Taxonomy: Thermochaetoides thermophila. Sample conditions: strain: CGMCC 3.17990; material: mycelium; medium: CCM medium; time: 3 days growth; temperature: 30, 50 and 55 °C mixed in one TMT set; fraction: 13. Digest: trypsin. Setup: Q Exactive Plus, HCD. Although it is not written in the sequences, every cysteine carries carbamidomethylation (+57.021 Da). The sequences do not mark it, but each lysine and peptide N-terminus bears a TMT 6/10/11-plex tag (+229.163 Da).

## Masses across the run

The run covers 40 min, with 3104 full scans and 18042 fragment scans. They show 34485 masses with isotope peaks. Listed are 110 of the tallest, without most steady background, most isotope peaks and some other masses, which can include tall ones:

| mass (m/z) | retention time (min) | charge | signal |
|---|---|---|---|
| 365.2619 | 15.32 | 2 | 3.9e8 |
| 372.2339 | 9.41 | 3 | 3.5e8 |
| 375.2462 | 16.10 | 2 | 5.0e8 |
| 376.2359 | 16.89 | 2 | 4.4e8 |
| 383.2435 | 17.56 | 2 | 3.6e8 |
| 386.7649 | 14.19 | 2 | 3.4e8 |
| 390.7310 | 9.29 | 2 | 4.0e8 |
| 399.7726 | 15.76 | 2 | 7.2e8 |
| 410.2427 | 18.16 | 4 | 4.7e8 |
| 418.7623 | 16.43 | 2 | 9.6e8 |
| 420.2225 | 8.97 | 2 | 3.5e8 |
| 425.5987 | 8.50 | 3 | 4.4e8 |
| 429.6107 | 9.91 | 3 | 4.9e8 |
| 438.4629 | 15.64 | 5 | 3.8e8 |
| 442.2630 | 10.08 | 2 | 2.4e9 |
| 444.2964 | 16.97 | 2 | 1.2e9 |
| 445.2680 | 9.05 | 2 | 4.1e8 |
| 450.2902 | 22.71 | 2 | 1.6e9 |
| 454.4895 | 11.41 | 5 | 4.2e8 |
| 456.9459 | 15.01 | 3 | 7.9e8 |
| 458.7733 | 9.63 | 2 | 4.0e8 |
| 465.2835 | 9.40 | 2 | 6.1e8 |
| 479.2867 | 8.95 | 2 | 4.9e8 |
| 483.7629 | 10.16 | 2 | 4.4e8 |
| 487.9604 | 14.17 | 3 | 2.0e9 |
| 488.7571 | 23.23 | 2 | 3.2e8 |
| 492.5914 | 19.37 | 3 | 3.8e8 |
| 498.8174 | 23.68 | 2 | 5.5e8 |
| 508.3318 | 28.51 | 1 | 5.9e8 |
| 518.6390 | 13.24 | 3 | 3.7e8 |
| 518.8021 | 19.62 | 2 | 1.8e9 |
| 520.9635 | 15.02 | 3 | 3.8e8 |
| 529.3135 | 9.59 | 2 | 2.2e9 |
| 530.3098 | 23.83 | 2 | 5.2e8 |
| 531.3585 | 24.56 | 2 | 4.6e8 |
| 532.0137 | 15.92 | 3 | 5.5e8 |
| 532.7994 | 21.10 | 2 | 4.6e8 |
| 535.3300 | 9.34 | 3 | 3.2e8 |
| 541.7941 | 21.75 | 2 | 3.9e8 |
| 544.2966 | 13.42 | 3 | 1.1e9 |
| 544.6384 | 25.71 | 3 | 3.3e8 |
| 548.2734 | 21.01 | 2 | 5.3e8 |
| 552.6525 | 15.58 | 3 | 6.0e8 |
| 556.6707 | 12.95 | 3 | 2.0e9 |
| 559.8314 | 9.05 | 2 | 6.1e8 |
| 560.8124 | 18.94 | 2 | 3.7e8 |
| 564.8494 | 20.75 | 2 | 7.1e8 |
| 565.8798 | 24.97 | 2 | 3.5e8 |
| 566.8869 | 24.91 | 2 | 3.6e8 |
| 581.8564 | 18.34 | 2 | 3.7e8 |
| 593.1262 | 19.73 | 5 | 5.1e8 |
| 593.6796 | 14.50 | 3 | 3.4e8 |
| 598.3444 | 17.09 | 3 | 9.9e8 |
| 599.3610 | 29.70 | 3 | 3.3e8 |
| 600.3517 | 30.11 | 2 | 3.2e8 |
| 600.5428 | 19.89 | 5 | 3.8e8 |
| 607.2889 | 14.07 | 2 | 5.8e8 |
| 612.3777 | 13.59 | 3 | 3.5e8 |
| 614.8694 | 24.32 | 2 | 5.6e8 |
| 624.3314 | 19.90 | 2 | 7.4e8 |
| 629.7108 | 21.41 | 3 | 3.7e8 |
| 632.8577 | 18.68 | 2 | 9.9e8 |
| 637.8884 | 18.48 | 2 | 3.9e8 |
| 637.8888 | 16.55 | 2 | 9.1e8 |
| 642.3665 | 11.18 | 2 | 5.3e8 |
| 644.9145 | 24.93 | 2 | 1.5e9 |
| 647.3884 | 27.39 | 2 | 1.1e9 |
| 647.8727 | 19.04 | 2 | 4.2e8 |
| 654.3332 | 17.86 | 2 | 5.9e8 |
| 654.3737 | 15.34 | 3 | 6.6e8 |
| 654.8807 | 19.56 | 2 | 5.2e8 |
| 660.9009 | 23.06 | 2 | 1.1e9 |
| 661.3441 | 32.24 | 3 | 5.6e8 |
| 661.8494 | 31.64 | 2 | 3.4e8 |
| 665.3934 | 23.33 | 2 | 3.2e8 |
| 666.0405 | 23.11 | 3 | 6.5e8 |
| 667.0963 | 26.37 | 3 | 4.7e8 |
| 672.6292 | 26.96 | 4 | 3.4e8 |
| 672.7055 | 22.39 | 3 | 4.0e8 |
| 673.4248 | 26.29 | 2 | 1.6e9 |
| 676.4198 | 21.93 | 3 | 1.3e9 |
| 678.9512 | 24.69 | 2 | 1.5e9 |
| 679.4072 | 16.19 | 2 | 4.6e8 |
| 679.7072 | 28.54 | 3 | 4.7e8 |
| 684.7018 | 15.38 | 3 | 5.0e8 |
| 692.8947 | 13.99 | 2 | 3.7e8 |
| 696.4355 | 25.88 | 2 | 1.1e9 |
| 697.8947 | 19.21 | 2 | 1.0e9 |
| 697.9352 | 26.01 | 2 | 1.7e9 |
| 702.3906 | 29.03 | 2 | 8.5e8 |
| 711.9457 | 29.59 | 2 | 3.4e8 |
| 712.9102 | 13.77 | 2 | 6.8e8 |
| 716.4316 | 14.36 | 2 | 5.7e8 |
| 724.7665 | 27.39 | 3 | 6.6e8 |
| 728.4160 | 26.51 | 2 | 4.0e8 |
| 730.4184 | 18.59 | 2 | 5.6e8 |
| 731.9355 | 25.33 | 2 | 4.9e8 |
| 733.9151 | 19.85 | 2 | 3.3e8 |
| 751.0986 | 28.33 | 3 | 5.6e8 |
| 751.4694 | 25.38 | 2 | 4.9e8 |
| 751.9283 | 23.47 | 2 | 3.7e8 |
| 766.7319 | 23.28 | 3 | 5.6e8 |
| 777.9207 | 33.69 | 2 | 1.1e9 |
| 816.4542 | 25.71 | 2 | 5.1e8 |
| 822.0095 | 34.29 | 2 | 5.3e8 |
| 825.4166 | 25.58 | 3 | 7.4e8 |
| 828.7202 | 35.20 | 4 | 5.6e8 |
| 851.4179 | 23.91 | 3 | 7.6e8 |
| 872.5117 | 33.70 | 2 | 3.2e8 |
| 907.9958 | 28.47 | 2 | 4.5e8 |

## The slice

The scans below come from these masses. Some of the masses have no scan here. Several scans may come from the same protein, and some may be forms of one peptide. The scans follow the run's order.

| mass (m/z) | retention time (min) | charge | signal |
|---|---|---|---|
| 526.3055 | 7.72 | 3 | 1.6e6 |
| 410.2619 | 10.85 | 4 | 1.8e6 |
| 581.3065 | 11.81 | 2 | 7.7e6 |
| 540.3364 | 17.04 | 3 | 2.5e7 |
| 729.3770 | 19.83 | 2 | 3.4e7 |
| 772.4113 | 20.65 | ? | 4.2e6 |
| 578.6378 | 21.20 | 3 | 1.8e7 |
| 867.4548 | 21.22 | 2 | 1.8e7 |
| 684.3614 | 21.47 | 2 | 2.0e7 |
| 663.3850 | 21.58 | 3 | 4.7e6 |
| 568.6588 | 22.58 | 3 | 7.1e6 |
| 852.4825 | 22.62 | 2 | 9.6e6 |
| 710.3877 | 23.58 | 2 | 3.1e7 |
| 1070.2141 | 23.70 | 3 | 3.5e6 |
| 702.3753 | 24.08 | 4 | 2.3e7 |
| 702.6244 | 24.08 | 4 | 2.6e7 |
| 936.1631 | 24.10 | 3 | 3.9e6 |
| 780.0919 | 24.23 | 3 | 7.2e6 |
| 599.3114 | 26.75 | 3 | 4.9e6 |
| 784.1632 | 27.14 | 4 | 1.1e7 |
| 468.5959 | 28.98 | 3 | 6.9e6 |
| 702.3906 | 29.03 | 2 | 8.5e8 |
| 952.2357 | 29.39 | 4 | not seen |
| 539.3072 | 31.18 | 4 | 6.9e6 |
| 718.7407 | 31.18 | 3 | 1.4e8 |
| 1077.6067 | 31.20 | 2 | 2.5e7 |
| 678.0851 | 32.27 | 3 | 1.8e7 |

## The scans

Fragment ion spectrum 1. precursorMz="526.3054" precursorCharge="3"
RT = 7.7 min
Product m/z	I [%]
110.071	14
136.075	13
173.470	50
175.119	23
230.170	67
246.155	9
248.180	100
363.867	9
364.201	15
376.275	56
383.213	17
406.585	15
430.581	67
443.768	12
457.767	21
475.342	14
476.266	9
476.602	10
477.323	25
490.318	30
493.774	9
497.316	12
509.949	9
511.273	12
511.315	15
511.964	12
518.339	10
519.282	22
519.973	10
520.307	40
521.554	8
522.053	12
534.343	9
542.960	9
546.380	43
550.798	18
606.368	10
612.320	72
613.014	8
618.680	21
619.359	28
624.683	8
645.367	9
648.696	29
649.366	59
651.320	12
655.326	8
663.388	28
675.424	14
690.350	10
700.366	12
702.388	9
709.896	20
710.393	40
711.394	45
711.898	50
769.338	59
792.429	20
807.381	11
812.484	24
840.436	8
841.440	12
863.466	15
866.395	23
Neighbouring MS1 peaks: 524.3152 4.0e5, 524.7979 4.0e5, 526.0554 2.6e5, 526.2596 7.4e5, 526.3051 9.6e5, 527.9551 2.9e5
Fragment ions: y1 +K 376.275, y2 +T 477.323, y3 +E 606.368, y4 +G 663.388, y5 +E 792.429, y6 +A 863.466, b6(2+) 457.767, b8(2+) +GE 550.798, precursor-H2O(3+) 520.307, cleaved tag 230.170
Best hit: RVQTAEGETK
Est. probability: 0.90
From: 1-(5-phosphoribosyl)-5-[(5-phosphoribosylamino)methylideneamino] imidazole-4-carboxamide isomerase (CTHT_0024590, G0S5F2, Chaetomium thermophilum)

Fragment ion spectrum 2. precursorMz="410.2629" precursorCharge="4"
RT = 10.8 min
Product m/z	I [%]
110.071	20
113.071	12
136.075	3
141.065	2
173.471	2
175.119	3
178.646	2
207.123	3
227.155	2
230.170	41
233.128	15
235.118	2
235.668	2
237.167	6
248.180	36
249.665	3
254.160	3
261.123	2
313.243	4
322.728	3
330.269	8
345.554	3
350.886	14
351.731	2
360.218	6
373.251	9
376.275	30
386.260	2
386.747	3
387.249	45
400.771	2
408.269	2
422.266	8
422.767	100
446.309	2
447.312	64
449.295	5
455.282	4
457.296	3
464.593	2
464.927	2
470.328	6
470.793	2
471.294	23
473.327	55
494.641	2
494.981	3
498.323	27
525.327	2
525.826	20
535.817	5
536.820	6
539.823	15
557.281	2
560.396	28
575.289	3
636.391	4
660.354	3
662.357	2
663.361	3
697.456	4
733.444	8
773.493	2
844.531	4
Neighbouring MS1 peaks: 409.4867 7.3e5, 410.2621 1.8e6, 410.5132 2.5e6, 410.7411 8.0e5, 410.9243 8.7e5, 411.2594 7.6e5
Fragment ions: y1 +K 376.275, y2 +A 447.312, y3 +L 560.396, y4 +H 697.456, b2(2+) +KG 322.728, b3 +E 773.493, b3(2+) 387.249, b4 +A 844.531, b4(2+) 422.767, b5(2+) +P 471.294, b6(2+) +H 539.823, b6(3+) 360.218, internal-PH-CO 207.123, internal-PH 235.118, Imm-H 110.071, cleaved tag 230.170
Best hit: KGEAPHLAK
Est. probability: 0.99
From: Uncharacterized protein (CTHT_0054300, G0SBP4, Chaetomium thermophilum)

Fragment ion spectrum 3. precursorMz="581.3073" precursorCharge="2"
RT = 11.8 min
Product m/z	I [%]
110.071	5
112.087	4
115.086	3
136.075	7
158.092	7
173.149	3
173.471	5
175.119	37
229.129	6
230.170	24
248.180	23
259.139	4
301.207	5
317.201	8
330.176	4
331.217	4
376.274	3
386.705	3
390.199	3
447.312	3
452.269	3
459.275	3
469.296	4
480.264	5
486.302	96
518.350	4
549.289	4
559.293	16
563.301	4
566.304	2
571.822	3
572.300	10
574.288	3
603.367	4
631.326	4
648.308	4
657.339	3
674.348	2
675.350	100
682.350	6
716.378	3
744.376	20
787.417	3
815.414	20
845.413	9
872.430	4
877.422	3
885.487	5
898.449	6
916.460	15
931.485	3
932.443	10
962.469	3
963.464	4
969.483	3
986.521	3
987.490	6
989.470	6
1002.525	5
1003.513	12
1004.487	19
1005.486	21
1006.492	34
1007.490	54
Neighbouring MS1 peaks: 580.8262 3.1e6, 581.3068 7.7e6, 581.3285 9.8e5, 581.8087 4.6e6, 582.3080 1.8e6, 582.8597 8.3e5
Fragment ions: y1 +R 175.119, y6 682.350, y7 +Y 845.413, b1 +S 317.201, b2 +Y 480.264, b4 +TY 744.376, b5 +A 815.414, b6 +T 916.460, b7 +A 987.490, y1-NH3 158.092, y2-NH3 229.129, y3-NH3 330.176, b3-H2O 563.301, b6-H2O 898.449, b7-H2O 969.483, a2 452.269, a4 716.378, a5 787.417, precursor-H2O(2+) 572.300, Imm-R-NH3 112.087, Imm-Y 136.075, cleaved tag 230.170
Best hit: SYTYATAR
Est. probability: 0.99
From: Isovaleryl-CoA dehydrogenase-like protein (CTHT_0013310, G0S1E5, Chaetomium thermophilum)

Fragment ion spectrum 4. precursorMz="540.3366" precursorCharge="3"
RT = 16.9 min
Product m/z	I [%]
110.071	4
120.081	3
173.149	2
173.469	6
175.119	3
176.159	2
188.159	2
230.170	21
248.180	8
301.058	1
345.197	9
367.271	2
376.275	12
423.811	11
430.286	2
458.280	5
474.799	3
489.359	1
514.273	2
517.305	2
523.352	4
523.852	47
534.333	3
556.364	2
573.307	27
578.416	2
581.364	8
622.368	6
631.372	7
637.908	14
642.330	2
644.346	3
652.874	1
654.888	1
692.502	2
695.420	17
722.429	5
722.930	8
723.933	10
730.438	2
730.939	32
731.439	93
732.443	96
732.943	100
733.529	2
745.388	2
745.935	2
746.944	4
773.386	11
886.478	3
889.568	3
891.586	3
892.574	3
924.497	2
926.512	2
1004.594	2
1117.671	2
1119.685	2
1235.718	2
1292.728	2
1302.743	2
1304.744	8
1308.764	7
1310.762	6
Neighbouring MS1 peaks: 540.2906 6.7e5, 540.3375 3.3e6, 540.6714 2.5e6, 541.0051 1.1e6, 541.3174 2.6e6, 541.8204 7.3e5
Fragment ions: y1 +K 376.275, y2 +K 733.529, y2(2+) 367.271, y3(2+) +I 423.811, y5(2+) +AE 523.852, y6(2+) +D 581.364, y7(2+) +I 637.908, b1 +D 345.197, b2 +I 458.280, b3 +D 573.307, b4 +A 644.346, b5 +E 773.386, b6 +I 886.478, b7(2+) +K 622.368, a2 430.286, a5 745.388, precursor-H2O(3+) 534.333, cleaved tag 230.170
Best hit: DIDAEIKK
Est. probability: 0.99
From: Valine--tRNA ligase, mitochondrial (CTHT_0011860, G0S102, Chaetomium thermophilum)

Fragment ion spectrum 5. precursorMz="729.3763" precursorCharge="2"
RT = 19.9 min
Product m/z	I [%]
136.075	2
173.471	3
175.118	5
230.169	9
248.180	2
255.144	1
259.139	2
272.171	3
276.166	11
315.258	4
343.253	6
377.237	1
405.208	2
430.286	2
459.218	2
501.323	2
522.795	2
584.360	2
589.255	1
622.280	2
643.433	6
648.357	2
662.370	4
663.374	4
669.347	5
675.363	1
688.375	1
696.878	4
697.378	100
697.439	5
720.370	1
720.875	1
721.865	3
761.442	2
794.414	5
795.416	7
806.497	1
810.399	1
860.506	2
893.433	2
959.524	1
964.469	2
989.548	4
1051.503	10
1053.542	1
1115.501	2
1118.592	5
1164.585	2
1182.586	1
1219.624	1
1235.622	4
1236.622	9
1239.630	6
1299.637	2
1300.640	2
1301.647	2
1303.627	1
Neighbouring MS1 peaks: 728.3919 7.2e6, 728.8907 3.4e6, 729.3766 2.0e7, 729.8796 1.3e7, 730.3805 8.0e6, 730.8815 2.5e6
Fragment ions: y1 +R 175.118, y2 +T 276.166, y3 +E 405.208, y6 +IYE 810.399, y9 +SAM[Oxidation] 1115.501, b1 +I 343.253, b2 +S 430.286, b3 +A 501.323, b4 +M[Oxidation] 648.357, b5 +I 761.442, b7 +YE 1053.542, b8 +E 1182.586, y2-NH3 259.139, y7-CH4SO 893.433, y8-CH4SO 964.469, y9-CH4SO 1051.503, b4-CH4SO 584.360, b5-CH4SO 697.439, b6-CH4SO 860.506, b7-CH4SO 989.548, b8-CH4SO 1118.592, b8-H2O 1164.585, a1 315.258, precursor-CH4SO(2+) 697.378, precursor-H2O(2+) 720.370, Imm-Y 136.075, cleaved tag 230.169, precursor-H2O(2+) iso1 720.875
Best hit: ISAM[Oxidation]IYEETR
Est. probability: 0.99
From: Histone H4 (CTHT_0002990, G0RZH6, Chaetomium thermophilum)

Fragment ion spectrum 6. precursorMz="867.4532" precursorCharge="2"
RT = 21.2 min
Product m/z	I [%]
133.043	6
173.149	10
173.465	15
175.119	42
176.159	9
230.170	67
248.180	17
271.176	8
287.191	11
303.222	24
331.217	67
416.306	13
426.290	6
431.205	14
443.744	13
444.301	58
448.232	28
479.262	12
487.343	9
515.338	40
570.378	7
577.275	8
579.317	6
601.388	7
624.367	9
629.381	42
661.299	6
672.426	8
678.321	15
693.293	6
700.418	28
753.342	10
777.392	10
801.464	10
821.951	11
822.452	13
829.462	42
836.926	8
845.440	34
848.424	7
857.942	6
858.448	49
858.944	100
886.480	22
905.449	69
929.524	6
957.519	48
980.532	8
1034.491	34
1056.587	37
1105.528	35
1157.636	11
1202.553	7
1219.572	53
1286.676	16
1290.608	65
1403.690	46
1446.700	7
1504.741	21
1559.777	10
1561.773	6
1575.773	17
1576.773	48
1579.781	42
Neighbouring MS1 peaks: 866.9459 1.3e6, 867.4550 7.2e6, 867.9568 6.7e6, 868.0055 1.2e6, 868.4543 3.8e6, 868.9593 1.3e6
Fragment ions: y1 +R 175.119, y3 +CI 448.232, y4 +E 577.275, y5 +T 678.321, y6 +V 777.392, y7 +A 848.424, y8 +G 905.449, y9 +E 1034.491, y10 +A 1105.528, y11 +N 1219.572, y12 +A 1290.608, y13 +L 1403.690, b1 +T 331.217, b2 +L 444.301, b3 +A 515.338, b4 +N 629.381, b5 +A 700.418, b6 +E 829.462, b7 +G 886.480, b8 +A 957.519, b9 +V 1056.587, b10 +T 1157.636, b11 +E 1286.676, b12 +C 1446.700, b13 +I 1559.777, y2-NH3 271.176, y3-NH3 431.205, y5-NH3 661.299, y11-NH3 1202.553, b2-H2O 426.290, a1 303.222, a2 416.306, a3 487.343, a4 601.388, a5 672.426, a6 801.464, a8 929.524, precursor-H2O(2+) 858.448, precursor-NH3(2+) 858.944, Imm-C(cam) 133.043, cleaved tag 230.170
Best hit: TLANAEGAVTECIR
Est. probability: 0.99
From: CID domain-containing protein (CTHT_0067800, G0SGW4, Chaetomium thermophilum)

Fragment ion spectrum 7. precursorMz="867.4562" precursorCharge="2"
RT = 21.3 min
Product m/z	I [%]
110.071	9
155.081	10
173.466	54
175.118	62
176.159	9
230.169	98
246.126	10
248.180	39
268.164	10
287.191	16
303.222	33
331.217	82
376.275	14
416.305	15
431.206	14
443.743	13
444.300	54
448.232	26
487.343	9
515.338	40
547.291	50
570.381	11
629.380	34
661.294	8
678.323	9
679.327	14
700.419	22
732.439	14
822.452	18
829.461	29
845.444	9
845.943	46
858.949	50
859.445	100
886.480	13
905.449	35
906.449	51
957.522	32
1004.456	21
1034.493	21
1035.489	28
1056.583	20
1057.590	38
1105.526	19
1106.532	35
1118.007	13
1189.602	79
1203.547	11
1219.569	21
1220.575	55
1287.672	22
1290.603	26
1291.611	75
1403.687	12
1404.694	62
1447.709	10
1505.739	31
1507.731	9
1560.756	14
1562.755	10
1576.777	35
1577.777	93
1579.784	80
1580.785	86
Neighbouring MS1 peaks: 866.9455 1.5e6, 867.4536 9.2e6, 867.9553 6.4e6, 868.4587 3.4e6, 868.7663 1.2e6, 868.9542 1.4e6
Same precursor as scan 6 and at about the same time. Recurring here: that scan's y3, y5, y8, y9, y10, y11, y12 and y13.
Fragment ions: y1 +R 175.118, y3 +CI 448.232, y5 +TE 678.323, y8 +GAV 905.449, y9 +E 1034.493, y10 +A 1105.526, y11 +N 1219.569, y12 +A 1290.603, y13 +L 1403.687, b1 +T 331.217, b2 +L 444.300, b3 +A 515.338, b4 +N 629.380, b5 +A 700.419, b6 +E 829.461, b7 +G 886.480, b8 +A 957.522, b9 +V 1056.583, y3-NH3 431.206, y5-NH3 661.294, a1 303.222, a2 416.305, a3 487.343, cleaved tag 230.169, y9 iso1 1035.489
Best hit: TLANAEGAVTECIR
Est. probability: 0.99
From: CID domain-containing protein (CTHT_0067800, G0SGW4, Chaetomium thermophilum)

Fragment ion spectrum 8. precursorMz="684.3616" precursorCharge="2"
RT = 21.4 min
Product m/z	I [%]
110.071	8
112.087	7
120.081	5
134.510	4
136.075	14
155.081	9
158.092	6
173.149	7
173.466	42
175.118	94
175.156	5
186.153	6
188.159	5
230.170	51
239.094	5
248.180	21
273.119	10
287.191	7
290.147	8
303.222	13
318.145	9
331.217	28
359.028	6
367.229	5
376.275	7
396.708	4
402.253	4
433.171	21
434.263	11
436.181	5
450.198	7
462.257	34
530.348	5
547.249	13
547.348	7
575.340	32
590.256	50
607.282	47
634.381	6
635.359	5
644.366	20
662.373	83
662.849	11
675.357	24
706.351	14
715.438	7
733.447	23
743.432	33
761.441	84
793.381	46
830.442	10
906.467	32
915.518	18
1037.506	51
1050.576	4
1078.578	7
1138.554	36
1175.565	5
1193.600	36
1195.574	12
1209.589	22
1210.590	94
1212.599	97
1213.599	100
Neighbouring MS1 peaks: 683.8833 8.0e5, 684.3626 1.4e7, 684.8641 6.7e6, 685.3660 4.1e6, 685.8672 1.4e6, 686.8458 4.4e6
Fragment ions: y1 +R 175.118, y2 +D 290.147, y5 +PGY 607.282, y6 +V 706.351, y7 +S 793.381, y8 +L 906.467, y9 +M 1037.506, b1 +T 331.217, b2 +M 462.257, b3 +L 575.340, b4 +S 662.373, b5 +V 761.441, b7 +PG 915.518, b8 +Y 1078.578, b9 +D 1193.600, y1-NH3 158.092, y2-NH3 273.119, y3-NH3 436.181, y5-NH3 590.256, b4-H2O 644.366, b5-H2O 743.432, a1 303.222, a2 434.263, a3 547.348, a4 634.381, a5 733.447, a8 1050.576, precursor-H2O(2+) 675.357, internal-PG 155.081, internal-PGY 318.145, internal-PGYD 433.171, Imm-R-NH3 112.087, Imm-Y 136.075, cleaved tag 230.170
Best hit: TMLSVPGYDR
Est. probability: 0.99
From: Valine--tRNA ligase, mitochondrial (CTHT_0011860, G0S102, Chaetomium thermophilum)

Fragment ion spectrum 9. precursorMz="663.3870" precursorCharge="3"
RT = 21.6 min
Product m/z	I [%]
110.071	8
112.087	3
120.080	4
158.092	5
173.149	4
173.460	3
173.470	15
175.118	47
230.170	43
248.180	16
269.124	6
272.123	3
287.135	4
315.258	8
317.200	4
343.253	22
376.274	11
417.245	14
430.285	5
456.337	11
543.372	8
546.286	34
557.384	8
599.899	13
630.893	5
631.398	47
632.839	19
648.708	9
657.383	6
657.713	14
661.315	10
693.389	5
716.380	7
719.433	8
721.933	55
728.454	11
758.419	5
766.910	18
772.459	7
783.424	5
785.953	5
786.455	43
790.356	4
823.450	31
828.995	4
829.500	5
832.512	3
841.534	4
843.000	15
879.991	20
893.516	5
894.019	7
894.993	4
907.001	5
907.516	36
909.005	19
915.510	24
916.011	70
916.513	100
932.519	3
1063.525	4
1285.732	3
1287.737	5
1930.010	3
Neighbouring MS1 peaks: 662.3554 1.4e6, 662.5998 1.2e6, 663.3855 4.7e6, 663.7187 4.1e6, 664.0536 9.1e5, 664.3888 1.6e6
Fragment ions: y1 +R 175.118, y3 +IE 417.245, y4 +E 546.286, y5 +D 661.315, y6 +E 790.356, y10(2+) 716.380, y11(2+) +T 766.910, y12(2+) +L 823.450, b1 +L 343.253, b2 +L 456.337, b3 +T 557.384, b5 +GN 728.454, b6 +L 841.534, b7(2+) +K 599.899, b9(2+) +ED 721.933, b10(2+) +E 786.455, b11(2+) +I 843.000, b12(2+) +E 907.516, y1-NH3 158.092, y2-NH3 287.135, a1 315.258, precursor-H2O(3+) 657.383, precursor-NH3(3+) 657.713, Imm-R-NH3 112.087, cleaved tag 230.170
Best hit: LLTGNLKEDEIER
Est. probability: 0.99
From: Valine--tRNA ligase, mitochondrial (CTHT_0011860, G0S102, Chaetomium thermophilum)

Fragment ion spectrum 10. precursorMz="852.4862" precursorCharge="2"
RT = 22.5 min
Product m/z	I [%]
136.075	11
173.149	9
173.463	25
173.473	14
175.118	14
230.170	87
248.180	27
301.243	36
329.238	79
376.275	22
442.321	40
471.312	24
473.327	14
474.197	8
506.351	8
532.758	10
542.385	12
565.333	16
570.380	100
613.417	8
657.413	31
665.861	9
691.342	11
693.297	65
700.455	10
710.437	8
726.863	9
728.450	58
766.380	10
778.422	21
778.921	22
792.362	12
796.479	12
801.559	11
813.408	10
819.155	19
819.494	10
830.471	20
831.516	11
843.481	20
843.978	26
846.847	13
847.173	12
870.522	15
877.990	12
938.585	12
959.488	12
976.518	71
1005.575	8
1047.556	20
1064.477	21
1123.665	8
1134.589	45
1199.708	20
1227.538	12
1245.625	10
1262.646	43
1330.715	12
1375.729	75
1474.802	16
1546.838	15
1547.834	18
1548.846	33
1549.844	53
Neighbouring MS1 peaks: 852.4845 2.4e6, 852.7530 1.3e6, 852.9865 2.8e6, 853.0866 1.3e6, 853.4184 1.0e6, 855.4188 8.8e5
Fragment ions: y1 +R 175.118, y7 766.380, y9 +PL 976.518, y10 +A 1047.556, y11 +S 1134.589, y12 +Q 1262.646, y13 +I 1375.729, b1 +V 329.238, b2 +I 442.321, b3 +Q 570.380, b4 +S 657.413, b5 +A 728.450, b7 +PL 938.585, b9 +GQ 1123.665, y9-NH3 959.488, y12-NH3 1245.625, b5-H2O 710.437, a1 301.243, a3 542.385, a5 700.455, precursor-H2O(2+) 843.481, precursor-NH3(2+) 843.978, cleaved tag 230.170
Best hit: VIQSAPLGQTFTGR
Est. probability: 0.99
From: Uncharacterized protein (CTHT_0023170, G0S4Q6, Chaetomium thermophilum)

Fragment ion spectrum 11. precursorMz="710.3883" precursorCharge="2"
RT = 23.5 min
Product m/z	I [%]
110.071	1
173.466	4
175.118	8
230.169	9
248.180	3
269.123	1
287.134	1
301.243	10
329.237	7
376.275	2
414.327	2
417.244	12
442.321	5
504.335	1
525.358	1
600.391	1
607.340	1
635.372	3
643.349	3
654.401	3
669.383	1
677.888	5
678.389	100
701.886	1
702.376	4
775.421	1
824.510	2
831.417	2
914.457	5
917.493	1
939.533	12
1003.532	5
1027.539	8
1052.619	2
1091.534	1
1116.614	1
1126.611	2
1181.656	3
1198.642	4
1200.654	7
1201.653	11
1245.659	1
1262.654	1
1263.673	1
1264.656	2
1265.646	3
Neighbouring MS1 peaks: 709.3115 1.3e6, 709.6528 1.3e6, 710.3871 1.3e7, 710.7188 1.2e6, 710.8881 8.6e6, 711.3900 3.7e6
Fragment ions: y1 +R 175.118, y3 +LE 417.244, y6 +GLD 702.376, y7 +E 831.417, y9 +LM[Oxidation] 1091.534, b1 +V 329.237, b2 +L 442.321, b5 +M[Oxidation]EG 775.421, b7 +LD 1003.532, b8 +L 1116.614, b9 +E 1245.659, y2-NH3 287.134, y8-CH4SO 914.457, y9-CH4SO 1027.539, b3-CH4SO 525.358, b4-CH4SO 654.401, b6-CH4SO 824.510, b7-CH4SO 939.533, b8-CH4SO 1052.619, b9-CH4SO 1181.656, a1 301.243, a2 414.327, precursor-CH4SO(2+) 678.389, cleaved tag 230.169
Best hit: VLM[Oxidation]EGLDLER
Est. probability: 0.99
From: Isovaleryl-CoA dehydrogenase-like protein (CTHT_0013310, G0S1E5, Chaetomium thermophilum)

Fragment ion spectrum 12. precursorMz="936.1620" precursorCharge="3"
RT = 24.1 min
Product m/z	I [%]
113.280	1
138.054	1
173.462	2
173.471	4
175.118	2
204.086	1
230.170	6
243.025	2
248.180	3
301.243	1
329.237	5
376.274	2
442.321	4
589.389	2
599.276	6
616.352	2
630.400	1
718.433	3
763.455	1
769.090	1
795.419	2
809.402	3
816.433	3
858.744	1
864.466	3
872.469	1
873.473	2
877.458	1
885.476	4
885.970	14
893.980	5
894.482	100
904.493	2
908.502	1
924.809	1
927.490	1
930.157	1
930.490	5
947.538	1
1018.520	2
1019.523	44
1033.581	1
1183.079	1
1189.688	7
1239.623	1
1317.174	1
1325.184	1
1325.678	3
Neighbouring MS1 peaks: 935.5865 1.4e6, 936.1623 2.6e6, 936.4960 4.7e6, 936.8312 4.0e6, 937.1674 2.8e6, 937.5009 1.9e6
Fragment ions: y1 +R 175.118, y5 616.352, y8 +KSE 1189.688, y13(2+) 894.482, y18(2+) 1183.079, y19(2+) +I 1239.623, b1 +V 329.237, b2 +I 442.321, b3 +F 589.389, b4 +E 718.433, b6 +GE 904.493, b7 +D 1019.523, b12(2+) 809.402, y13-H2O(2+) 885.476, y13-NH3(2+) 885.970, a1 301.243, precursor-H2O(3+) 930.157, precursor-NH3(3+) 930.490, internal-PRETD 599.276, cleaved tag 230.170
Best hit: VIFEGEDPRETDKSEWVVGR
Est. probability: 0.90
From: Valine--tRNA ligase, mitochondrial (CTHT_0011860, G0S102, Chaetomium thermophilum)

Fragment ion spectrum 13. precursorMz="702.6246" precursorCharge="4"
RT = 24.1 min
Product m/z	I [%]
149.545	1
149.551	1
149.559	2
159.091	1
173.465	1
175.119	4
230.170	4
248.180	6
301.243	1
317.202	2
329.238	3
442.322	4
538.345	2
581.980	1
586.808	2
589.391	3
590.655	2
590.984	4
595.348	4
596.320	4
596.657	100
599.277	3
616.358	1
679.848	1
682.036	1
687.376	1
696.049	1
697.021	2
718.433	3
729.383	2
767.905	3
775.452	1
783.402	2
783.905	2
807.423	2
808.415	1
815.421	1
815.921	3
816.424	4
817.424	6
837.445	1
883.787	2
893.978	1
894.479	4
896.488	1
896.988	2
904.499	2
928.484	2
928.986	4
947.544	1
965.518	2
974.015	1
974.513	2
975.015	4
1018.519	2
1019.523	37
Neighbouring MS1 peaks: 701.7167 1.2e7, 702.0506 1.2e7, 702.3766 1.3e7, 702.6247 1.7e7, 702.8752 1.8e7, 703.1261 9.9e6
Fragment ions: y1 +R 175.119, y5 616.358, y8(2+) +KSE 595.348, y11(2+) +ETD 767.905, y13(2+) +PR 894.479, y13(3+) 596.657, y16(3+) +GED 697.021, b1 +V 329.238, b2 +I 442.322, b3 +F 589.391, b4 +E 718.433, b5 +G 775.452, b6 +E 904.499, b7 +D 1019.523, y12-NH3(2+) 837.445, a1 301.243, internal-PRETD 599.277, Imm-W 159.091, cleaved tag 230.170
Best hit: VIFEGEDPRETDKSEWVVGR selected as M+1
Est. probability: 0.99
From: Valine--tRNA ligase, mitochondrial (CTHT_0011860, G0S102, Chaetomium thermophilum)

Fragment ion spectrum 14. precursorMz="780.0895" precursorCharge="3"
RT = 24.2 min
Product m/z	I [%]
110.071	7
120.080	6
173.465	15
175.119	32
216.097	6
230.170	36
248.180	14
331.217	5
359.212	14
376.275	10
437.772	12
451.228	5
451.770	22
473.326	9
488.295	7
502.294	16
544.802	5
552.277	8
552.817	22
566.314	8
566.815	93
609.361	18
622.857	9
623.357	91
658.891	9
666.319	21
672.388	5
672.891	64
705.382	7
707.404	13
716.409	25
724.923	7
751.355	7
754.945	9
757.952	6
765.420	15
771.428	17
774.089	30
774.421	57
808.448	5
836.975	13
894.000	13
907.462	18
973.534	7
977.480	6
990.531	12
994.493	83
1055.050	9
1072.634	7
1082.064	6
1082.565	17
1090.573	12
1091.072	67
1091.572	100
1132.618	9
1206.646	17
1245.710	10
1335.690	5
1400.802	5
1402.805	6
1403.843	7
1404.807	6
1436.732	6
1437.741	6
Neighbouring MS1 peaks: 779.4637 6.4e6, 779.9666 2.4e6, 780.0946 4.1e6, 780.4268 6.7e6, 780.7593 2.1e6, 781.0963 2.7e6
Fragment ions: y1 +R 175.119, y3 +FE 451.228, y4 +T 552.277, y5 +N 666.319, y7 +QL 907.462, y8 +S 994.493, y10 +LV 1206.646, y11 +E 1335.690, y12 +T 1436.732, y15(2+) +KGE 990.531, b1 +E 359.212, b4(2+) +KGE 451.770, b5(2+) +T 502.294, b6 +E 1132.618, b6(2+) 566.815, b7 +L 1245.710, b7(2+) 623.357, b8(2+) +V 672.891, b9(2+) +S 716.409, b11(2+) +QL 836.975, b12(2+) +N 894.000, b9-H2O(2+) 707.404, b10-H2O(2+) 771.428, a1 331.217, precursor-H2O(3+) 774.089, precursor-NH3(3+) 774.421, internal-SQ 216.097, Imm-F 120.080, cleaved tag 230.170, y12 iso1 1437.741
Best hit: EKGETELVSQLNTFER
Est. probability: 0.99
From: Uncharacterized protein (CTHT_0054300, G0SBP4, Chaetomium thermophilum)

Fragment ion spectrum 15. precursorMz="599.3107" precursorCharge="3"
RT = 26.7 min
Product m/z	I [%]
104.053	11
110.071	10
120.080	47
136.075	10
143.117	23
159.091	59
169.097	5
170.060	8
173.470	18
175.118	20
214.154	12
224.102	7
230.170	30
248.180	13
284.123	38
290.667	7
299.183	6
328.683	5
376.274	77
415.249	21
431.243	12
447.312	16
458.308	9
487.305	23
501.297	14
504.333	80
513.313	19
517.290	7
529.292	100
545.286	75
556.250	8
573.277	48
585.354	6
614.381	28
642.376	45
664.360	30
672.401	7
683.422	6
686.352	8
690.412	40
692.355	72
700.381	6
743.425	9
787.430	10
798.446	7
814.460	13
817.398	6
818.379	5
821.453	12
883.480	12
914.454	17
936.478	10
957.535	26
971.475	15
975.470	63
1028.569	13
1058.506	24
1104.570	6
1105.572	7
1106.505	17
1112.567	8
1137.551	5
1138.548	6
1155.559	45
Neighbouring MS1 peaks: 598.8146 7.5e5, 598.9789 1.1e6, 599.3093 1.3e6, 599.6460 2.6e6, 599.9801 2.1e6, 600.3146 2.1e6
Fragment ions: y1 +K 376.274, y2 +Q 504.333, y3 +W 690.412, y4 +M 821.453, y5 +D 936.478, y7 +PA 1104.570, b2 +SN 431.243, b3 +N 545.286, b4 +F 692.355, b7 +PAD 975.470, b8 +M 1106.505, y2-NH3 487.305, y3-H2O 672.401, a3 517.290, a4 664.360, internal-PA 169.097, internal-PAD 284.123, Imm-M 104.053, Imm-F 120.080, Imm-W 159.091, cleaved tag 230.170, y7 iso1 1105.572
Best hit: SNNFPADMWQK
Est. probability: 0.99
From: Isovaleryl-CoA dehydrogenase-like protein (CTHT_0013310, G0S1E5, Chaetomium thermophilum)

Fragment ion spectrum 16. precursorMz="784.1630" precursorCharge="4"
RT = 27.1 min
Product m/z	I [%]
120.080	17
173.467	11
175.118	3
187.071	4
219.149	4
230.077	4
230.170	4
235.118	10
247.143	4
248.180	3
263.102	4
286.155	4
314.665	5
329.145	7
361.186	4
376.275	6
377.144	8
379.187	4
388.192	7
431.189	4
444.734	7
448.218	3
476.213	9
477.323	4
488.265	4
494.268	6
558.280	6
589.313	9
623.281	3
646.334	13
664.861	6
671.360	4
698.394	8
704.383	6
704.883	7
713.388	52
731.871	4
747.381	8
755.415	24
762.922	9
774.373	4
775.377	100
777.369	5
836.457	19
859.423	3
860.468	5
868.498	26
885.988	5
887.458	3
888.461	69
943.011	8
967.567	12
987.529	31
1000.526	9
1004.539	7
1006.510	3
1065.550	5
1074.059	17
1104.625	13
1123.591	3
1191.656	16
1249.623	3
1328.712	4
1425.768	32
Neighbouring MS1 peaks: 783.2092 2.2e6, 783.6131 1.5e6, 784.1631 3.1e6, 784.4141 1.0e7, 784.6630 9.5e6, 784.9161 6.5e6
Fragment ions: y1 +R 175.118, y7 698.394, y8 +G 755.415, y9 +L 868.498, y10 +V 967.567, y11 +H 1104.625, y12 +S 1191.656, y13 +H 1328.712, y13(2+) 664.861, y14 +P 1425.768, y14(2+) 713.388, y15(2+) +V 762.922, y16(2+) +F 836.457, y17(2+) +V 885.988, y18(2+) +N 943.011, y19(2+) +D 1000.526, y20(2+) +F 1074.059, y21(2+) +V 1123.591, b3 +GSN 488.265, b4 +T 589.313, b5 +G 646.334, b6 +E 775.377, b7 +L 888.461, b8 +V 987.529, b10 +FD 1249.623, y14-H2O(2+) 704.383, y20-NH3(2+) 1065.550, b17-H2O(2+) 1006.510, a6 747.381, a7 860.468, internal-GE 187.071, internal-VF-CO 219.149, internal-DN 230.077, internal-PH 235.118, internal-VF 247.143, internal-FD 263.102, internal-DNV 329.145, internal-NVF 361.186, internal-FDN 377.144, internal-VFDN 476.213, internal-PHSHV 558.280, internal-PHSHVL 671.360, Imm-F 120.080, cleaved tag 230.170, y14-H2O(2+) iso1 704.883
Best hit: GSNTGELVFDNVFVPHSHVLGPVNGGVR
Est. probability: 0.99
From: Isovaleryl-CoA dehydrogenase-like protein (CTHT_0013310, G0S1E5, Chaetomium thermophilum)

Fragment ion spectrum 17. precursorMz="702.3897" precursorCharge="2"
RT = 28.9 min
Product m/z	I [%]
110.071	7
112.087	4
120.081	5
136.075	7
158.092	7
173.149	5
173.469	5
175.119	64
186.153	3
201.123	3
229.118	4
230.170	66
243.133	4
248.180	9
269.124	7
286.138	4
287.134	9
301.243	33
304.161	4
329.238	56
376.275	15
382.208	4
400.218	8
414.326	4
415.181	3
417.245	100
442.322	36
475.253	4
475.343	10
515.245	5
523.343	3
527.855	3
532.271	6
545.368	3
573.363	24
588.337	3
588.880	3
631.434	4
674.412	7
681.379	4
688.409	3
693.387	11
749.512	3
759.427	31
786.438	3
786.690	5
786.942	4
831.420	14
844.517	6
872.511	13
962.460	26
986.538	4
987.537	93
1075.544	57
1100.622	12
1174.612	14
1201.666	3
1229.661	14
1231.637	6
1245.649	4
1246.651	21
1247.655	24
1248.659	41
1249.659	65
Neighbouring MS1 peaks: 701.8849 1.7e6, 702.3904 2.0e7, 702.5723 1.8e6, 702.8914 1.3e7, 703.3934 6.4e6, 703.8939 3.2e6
Against scan 11, this peptide measures about 16.00 Da lighter. Shared peaks include that scan's b1, b2, y1, y3 and y7. Shifted by that mass: scan 11's b5 to 759.427, b7 to 987.537, b8 to 1100.622, b9 to 1229.661, y9 to 1075.544.
Fragment ions: y1 +R 175.119, y2 +E 304.161, y3 +L 417.245, y4 +D 532.271, y7 +EGL 831.420, y8 +M 962.460, y9 +L 1075.544, b1 +V 329.238, b2 +L 442.322, b3 +M 573.363, b5 +EG 759.427, b6 +L 872.511, b7 +D 987.537, b8 +L 1100.622, b9 +E 1229.661, y1-NH3 158.092, y2-NH3 287.134, y3-NH3 400.218, y4-NH3 515.245, a1 301.243, a2 414.326, a3 545.368, a6 844.517, a9 1201.666, precursor-H2O(2+) 693.387, internal-LD-CO 201.123, internal-LD 229.118, internal-LE 243.133, internal-GLD 286.138, internal-EGLD 415.181, Imm-R-NH3 112.087, cleaved tag 230.170
Best hit: VLMEGLDLER
Est. probability: 0.99
From: Isovaleryl-CoA dehydrogenase-like protein (CTHT_0013310, G0S1E5, Chaetomium thermophilum)

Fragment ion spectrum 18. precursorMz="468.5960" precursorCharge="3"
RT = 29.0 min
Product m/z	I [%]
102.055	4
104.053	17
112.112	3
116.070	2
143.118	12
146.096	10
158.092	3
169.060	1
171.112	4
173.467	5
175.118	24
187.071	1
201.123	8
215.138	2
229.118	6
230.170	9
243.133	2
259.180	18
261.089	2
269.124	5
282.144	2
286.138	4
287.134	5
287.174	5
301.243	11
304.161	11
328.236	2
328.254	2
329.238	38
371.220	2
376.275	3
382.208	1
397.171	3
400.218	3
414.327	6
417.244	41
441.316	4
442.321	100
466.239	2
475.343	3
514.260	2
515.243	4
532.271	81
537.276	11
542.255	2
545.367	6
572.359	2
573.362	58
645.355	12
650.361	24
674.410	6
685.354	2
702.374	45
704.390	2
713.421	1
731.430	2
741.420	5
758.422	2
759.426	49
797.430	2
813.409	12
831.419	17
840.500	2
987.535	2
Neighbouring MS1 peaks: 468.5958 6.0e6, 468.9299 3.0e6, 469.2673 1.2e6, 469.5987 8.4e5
The same neutral mass as scan 17, at another charge and at about the same time. Recurring here: that scan's b3, b5, b7, y1, y2, y3, y4 and y7.
Fragment ions: y1 +R 175.118, y2 +E 304.161, y3 +L 417.244, y4 +D 532.271, y5 +L 645.355, y6 +G 702.374, y7 +E 831.419, b1 +V 329.238, b2 +L 442.321, b3 +M 573.362, b5 +EG 759.426, b7 +LD 987.535, y1-NH3 158.092, y2-NH3 287.134, y3-NH3 400.218, y4-H2O 514.260, y4-NH3 515.243, y6-NH3 685.354, y7-H2O 813.409, b5-H2O 741.420, a1 301.243, a2 414.327, a3 545.367, a5 731.430, internal-GL-CO 143.118, internal-EG-H2O 169.060, internal-GL 171.112, internal-EG 187.071, internal-LD-CO 201.123, internal-LE-CO 215.138, internal-LD 229.118, internal-LE 243.133, internal-ME 261.089, internal-GLD 286.138, Imm-E 102.055, Imm-M 104.053, cleaved tag 230.170
Best hit: VLMEGLDLER
Est. probability: 0.99
From: Isovaleryl-CoA dehydrogenase-like protein (CTHT_0013310, G0S1E5, Chaetomium thermophilum)

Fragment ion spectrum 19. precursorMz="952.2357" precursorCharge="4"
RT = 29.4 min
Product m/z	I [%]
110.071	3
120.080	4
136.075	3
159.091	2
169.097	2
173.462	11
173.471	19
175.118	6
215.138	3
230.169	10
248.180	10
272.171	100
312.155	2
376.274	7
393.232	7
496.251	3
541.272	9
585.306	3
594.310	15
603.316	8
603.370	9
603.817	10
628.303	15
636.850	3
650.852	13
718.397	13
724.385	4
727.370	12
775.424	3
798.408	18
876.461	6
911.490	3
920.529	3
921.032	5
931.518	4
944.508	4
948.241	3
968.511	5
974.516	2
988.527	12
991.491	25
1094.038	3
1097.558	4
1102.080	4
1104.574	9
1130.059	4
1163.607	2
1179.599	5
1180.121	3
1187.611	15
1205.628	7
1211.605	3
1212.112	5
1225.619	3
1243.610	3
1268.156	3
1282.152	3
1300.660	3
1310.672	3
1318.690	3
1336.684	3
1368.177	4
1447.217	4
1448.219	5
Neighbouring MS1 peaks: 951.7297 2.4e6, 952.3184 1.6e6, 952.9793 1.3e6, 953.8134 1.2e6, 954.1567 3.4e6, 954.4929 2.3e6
Fragment ions: y1 +R 175.118, y2 +P 272.171, y5 +PGD 541.272, y6 +S 628.303, y7 +V 727.370, y8 +A 798.408, y9 +I 911.490, y10 +G 968.511, y21(2+) 1094.038, y24(2+) +EVA 1243.610, b1 +Y 393.232, b3 +PI 603.370, b4 +D 718.397, b5 +G 775.424, b6 +T 876.461, b7 +D 991.491, b8 +L 1104.574, b9 +T 1205.628, b16(2+) 988.527, b20(2+) 1225.619, b21(2+) +L 1282.152, b22(2+) +G 1310.672, b23(2+) +D 1368.177, b25(2+) +TG 1447.217, y14-H2O 1336.684, y24-CH4SO(2+) 1211.605, b9-H2O 1187.611, internal-LT 215.138, Imm-Y 136.075, cleaved tag 230.169, y24-CH4SO(2+) iso1 1212.112
Best hit: YPIDGTDLTIEVATTRPETM[Oxidation]LGDTGIAVSPGDPR selected as M+2
Est. probability: 0.99
From: Valine--tRNA ligase, mitochondrial (CTHT_0011860, G0S102, Chaetomium thermophilum)

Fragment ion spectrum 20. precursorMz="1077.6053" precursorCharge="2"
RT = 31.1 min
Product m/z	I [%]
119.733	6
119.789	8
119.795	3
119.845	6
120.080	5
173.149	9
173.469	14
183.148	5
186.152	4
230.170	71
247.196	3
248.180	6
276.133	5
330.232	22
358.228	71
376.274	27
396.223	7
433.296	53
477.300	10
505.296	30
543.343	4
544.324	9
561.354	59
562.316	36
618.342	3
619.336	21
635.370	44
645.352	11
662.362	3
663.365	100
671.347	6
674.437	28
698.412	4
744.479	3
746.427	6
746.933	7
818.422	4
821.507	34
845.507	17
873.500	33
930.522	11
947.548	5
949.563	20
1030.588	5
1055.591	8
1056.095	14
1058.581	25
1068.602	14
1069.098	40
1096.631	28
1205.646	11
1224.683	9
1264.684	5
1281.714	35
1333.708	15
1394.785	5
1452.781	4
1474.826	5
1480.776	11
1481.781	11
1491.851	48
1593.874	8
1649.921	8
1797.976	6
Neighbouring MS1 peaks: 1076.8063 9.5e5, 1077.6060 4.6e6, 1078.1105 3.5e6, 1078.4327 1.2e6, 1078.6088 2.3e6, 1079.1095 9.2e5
Fragment ions: y1 +K 376.274, y2 +G 433.296, y3 +Q 561.354, y4 +I 674.437, y5 +F 821.507, y6 +Q 949.563, y7 +F 1096.631, y8 +Q 1224.683, y9 +G 1281.714, y10 +I 1394.785, y11 +P 1491.851, y11(2+) 746.427, y13 +GT 1649.921, b1 +Q 358.228, b2 +F 505.296, b3 +G 562.316, b4 +T 663.365, b6 +PI 873.500, b7 +G 930.522, b8 +Q 1058.581, b9 +F 1205.646, b10 +Q 1333.708, b11 +F 1480.776, y3-H2O 543.343, y3-NH3 544.324, y9-NH3 1264.684, y11-NH3 1474.826, b4-H2O 645.352, a1 330.232, a2 477.300, a4 635.370, a6 845.507, a8 1030.588, a11 1452.781, precursor-H2O(2+) 1068.602, precursor-NH3(2+) 1069.098, internal-QF 276.133, internal-PIGQ 396.223, internal-PIGQFQ 671.347, Imm-F 120.080, cleaved tag 230.170, y11(2+) iso1 746.933, b11 iso1 1481.781
Best hit: QFGTPIGQFQFIQGK
Est. probability: 0.99
From: Isovaleryl-CoA dehydrogenase-like protein (CTHT_0013310, G0S1E5, Chaetomium thermophilum)

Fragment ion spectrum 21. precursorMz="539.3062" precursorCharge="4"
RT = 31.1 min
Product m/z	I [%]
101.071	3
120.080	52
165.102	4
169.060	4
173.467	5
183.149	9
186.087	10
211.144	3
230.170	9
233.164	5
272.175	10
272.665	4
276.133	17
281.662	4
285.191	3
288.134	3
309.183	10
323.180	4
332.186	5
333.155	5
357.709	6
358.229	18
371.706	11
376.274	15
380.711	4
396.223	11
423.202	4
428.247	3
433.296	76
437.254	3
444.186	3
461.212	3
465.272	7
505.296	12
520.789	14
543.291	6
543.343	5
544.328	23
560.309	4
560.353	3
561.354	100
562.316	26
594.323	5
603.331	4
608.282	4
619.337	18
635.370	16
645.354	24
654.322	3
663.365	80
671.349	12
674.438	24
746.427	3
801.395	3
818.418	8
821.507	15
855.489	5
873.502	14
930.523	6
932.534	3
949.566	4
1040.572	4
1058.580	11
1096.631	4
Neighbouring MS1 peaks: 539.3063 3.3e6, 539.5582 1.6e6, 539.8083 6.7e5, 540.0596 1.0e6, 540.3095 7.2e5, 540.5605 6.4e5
The same neutral mass as scan 20, in a different charge state and at about the same time. Shared peaks include scan 20's y1, y2, y3, y4, y5, y6, y7 and y11(2+).
Fragment ions: y1 +K 376.274, y2 +G 433.296, y3 +Q 561.354, y4 +I 674.438, y5 +F 821.507, y6 +Q 949.566, y7 +F 1096.631, y11(2+) 746.427, b1 +Q 358.229, b2 +F 505.296, b3 +G 562.316, b4 +T 663.365, b6 +PI 873.502, b7 +G 930.523, b8 +Q 1058.580, y3-H2O 543.343, y3-NH3 544.328, y3-NH3(2+) 272.665, y6-NH3 932.534, b4-H2O 645.354, b6-H2O 855.489, b8-H2O 1040.572, a4 635.370, internal-PI-CO 183.149, internal-GQ 186.087, internal-PI 211.144, internal-QF 276.133, internal-GQF 333.155, internal-PIGQ 396.223, internal-FQF 423.202, internal-GQFQ 461.212, internal-PIGQF 543.291, internal-PIGQFQ 671.349, Imm-Q 101.071, Imm-F 120.080, cleaved tag 230.170
Best hit: QFGTPIGQFQFIQGK
Est. probability: 0.99
From: Isovaleryl-CoA dehydrogenase-like protein (CTHT_0013310, G0S1E5, Chaetomium thermophilum)

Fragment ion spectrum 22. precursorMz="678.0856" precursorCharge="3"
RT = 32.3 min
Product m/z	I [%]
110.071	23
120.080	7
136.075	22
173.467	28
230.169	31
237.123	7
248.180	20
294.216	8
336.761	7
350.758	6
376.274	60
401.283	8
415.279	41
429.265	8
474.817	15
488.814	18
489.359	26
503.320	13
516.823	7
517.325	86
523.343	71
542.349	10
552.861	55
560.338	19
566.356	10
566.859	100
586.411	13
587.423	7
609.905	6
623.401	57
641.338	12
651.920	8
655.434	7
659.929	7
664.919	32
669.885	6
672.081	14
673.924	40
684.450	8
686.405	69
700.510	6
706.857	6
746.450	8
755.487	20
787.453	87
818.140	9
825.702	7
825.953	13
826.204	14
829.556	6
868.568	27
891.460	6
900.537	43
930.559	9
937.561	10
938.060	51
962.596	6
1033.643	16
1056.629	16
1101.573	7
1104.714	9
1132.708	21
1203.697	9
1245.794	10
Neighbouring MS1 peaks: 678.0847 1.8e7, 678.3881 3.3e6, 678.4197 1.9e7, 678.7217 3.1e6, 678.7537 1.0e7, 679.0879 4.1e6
Fragment ions: y1 +K 376.274, y2 +F 523.343, y3 +Y 686.405, y4 +T 787.453, y5 +L 900.537, y7 +GV 1056.629, y8 +F 1203.697, b1 +K 587.423, b1(2+) 294.216, b2 +I 700.510, b2(2+) 350.758, b3 +E 829.556, b3(2+) 415.279, b4(2+) +F 488.814, b5 +G 1033.643, b5(2+) 517.325, b6 +V 1132.708, b6(2+) 566.859, b7 +L 1245.794, b7(2+) 623.401, b8(2+) +T 673.924, b8-H2O(2+) 664.919, b9-H2O(2+) 746.450, a6 1104.714, precursor-H2O(3+) 672.081, Imm-F 120.080, Imm-Y 136.075, cleaved tag 230.169
Best hit: KIEFGVLTYFK
Est. probability: 0.99
From: Valine--tRNA ligase, mitochondrial (CTHT_0011860, G0S102, Chaetomium thermophilum)

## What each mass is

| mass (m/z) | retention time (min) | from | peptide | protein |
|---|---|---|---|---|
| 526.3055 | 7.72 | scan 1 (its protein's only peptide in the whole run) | RVQTAEGETK | 1-(5-phosphoribosyl)-5-[(5-phosphoribosylamino)methylideneamino] imidazole-4-carboxamide isomerase (G0S5F2) (rests on one peptide) |
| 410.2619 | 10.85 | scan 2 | KGEAPHLAK | Uncharacterized protein (G0SBP4) |
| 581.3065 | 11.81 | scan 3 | SYTYATAR | Isovaleryl-CoA dehydrogenase-like protein (G0S1E5) |
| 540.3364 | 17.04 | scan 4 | DIDAEIKK | Valine--tRNA ligase, mitochondrial (G0S102) |
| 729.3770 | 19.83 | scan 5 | ISAM[Oxidation]IYEETR | Histone H4 (G0RZH6) |
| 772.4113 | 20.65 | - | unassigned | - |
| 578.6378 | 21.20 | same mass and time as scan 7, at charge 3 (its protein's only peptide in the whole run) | TLANAEGAVTECIR | CID domain-containing protein (G0SGW4) (rests on one peptide) |
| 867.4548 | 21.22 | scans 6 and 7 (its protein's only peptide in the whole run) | TLANAEGAVTECIR | CID domain-containing protein (G0SGW4) (rests on one peptide) |
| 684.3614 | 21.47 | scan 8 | TMLSVPGYDR | Valine--tRNA ligase, mitochondrial (G0S102) |
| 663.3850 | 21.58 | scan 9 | LLTGNLKEDEIER | Valine--tRNA ligase, mitochondrial (G0S102) |
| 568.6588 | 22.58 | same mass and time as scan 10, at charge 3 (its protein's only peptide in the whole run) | VIQSAPLGQTFTGR | Uncharacterized protein (G0S4Q6) (rests on one peptide) |
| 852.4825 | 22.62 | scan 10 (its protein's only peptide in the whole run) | VIQSAPLGQTFTGR | Uncharacterized protein (G0S4Q6) (rests on one peptide) |
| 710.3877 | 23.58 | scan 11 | VLM[Oxidation]EGLDLER | Isovaleryl-CoA dehydrogenase-like protein (G0S1E5) |
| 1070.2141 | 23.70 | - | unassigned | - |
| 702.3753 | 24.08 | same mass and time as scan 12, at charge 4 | VIFEGEDPRETDKSEWVVGR | Valine--tRNA ligase, mitochondrial (G0S102) |
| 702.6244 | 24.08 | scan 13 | VIFEGEDPRETDKSEWVVGR selected as M+1 | Valine--tRNA ligase, mitochondrial (G0S102) |
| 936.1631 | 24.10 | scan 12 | VIFEGEDPRETDKSEWVVGR | Valine--tRNA ligase, mitochondrial (G0S102) |
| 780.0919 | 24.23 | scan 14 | EKGETELVSQLNTFER | Uncharacterized protein (G0SBP4) |
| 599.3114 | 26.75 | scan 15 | SNNFPADMWQK | Isovaleryl-CoA dehydrogenase-like protein (G0S1E5) |
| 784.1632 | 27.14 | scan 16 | GSNTGELVFDNVFVPHSHVLGPVNGGVR | Isovaleryl-CoA dehydrogenase-like protein (G0S1E5) |
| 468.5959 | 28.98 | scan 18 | VLMEGLDLER | Isovaleryl-CoA dehydrogenase-like protein (G0S1E5) |
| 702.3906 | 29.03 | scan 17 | VLMEGLDLER | Isovaleryl-CoA dehydrogenase-like protein (G0S1E5) |
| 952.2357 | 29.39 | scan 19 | YPIDGTDLTIEVATTRPETM[Oxidation]LGDTGIAVSPGDPR selected as M+2 | Valine--tRNA ligase, mitochondrial (G0S102) |
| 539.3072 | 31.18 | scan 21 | QFGTPIGQFQFIQGK | Isovaleryl-CoA dehydrogenase-like protein (G0S1E5) |
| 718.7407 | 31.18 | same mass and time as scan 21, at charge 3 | QFGTPIGQFQFIQGK | Isovaleryl-CoA dehydrogenase-like protein (G0S1E5) |
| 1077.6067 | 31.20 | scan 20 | QFGTPIGQFQFIQGK | Isovaleryl-CoA dehydrogenase-like protein (G0S1E5) |
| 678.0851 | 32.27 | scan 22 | KIEFGVLTYFK | Valine--tRNA ligase, mitochondrial (G0S102) |

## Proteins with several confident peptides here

- Scans 2 and 14: 2 peptides of Uncharacterized protein (CTHT_0054300, G0SBP4, Chaetomium thermophilum). These scans cover residues 12-27 and 129-137 of its 1201 residues.
- Scans 3, 11, 15, 16, 17, 18, 20 and 21: 5 peptides of Isovaleryl-CoA dehydrogenase-like protein (CTHT_0013310, G0S1E5, Chaetomium thermophilum). These scans cover residues 83-93, 258-295, 322-336 and 349-356 of its 439 residues.
- Scans 4, 8, 9, 12, 13, 19 and 22: 6 peptides of Valine--tRNA ligase, mitochondrial (CTHT_0011860, G0S102, Chaetomium thermophilum). These scans cover residues 269-323, 505-524, 654-666 and 964-971 of its 1037 residues.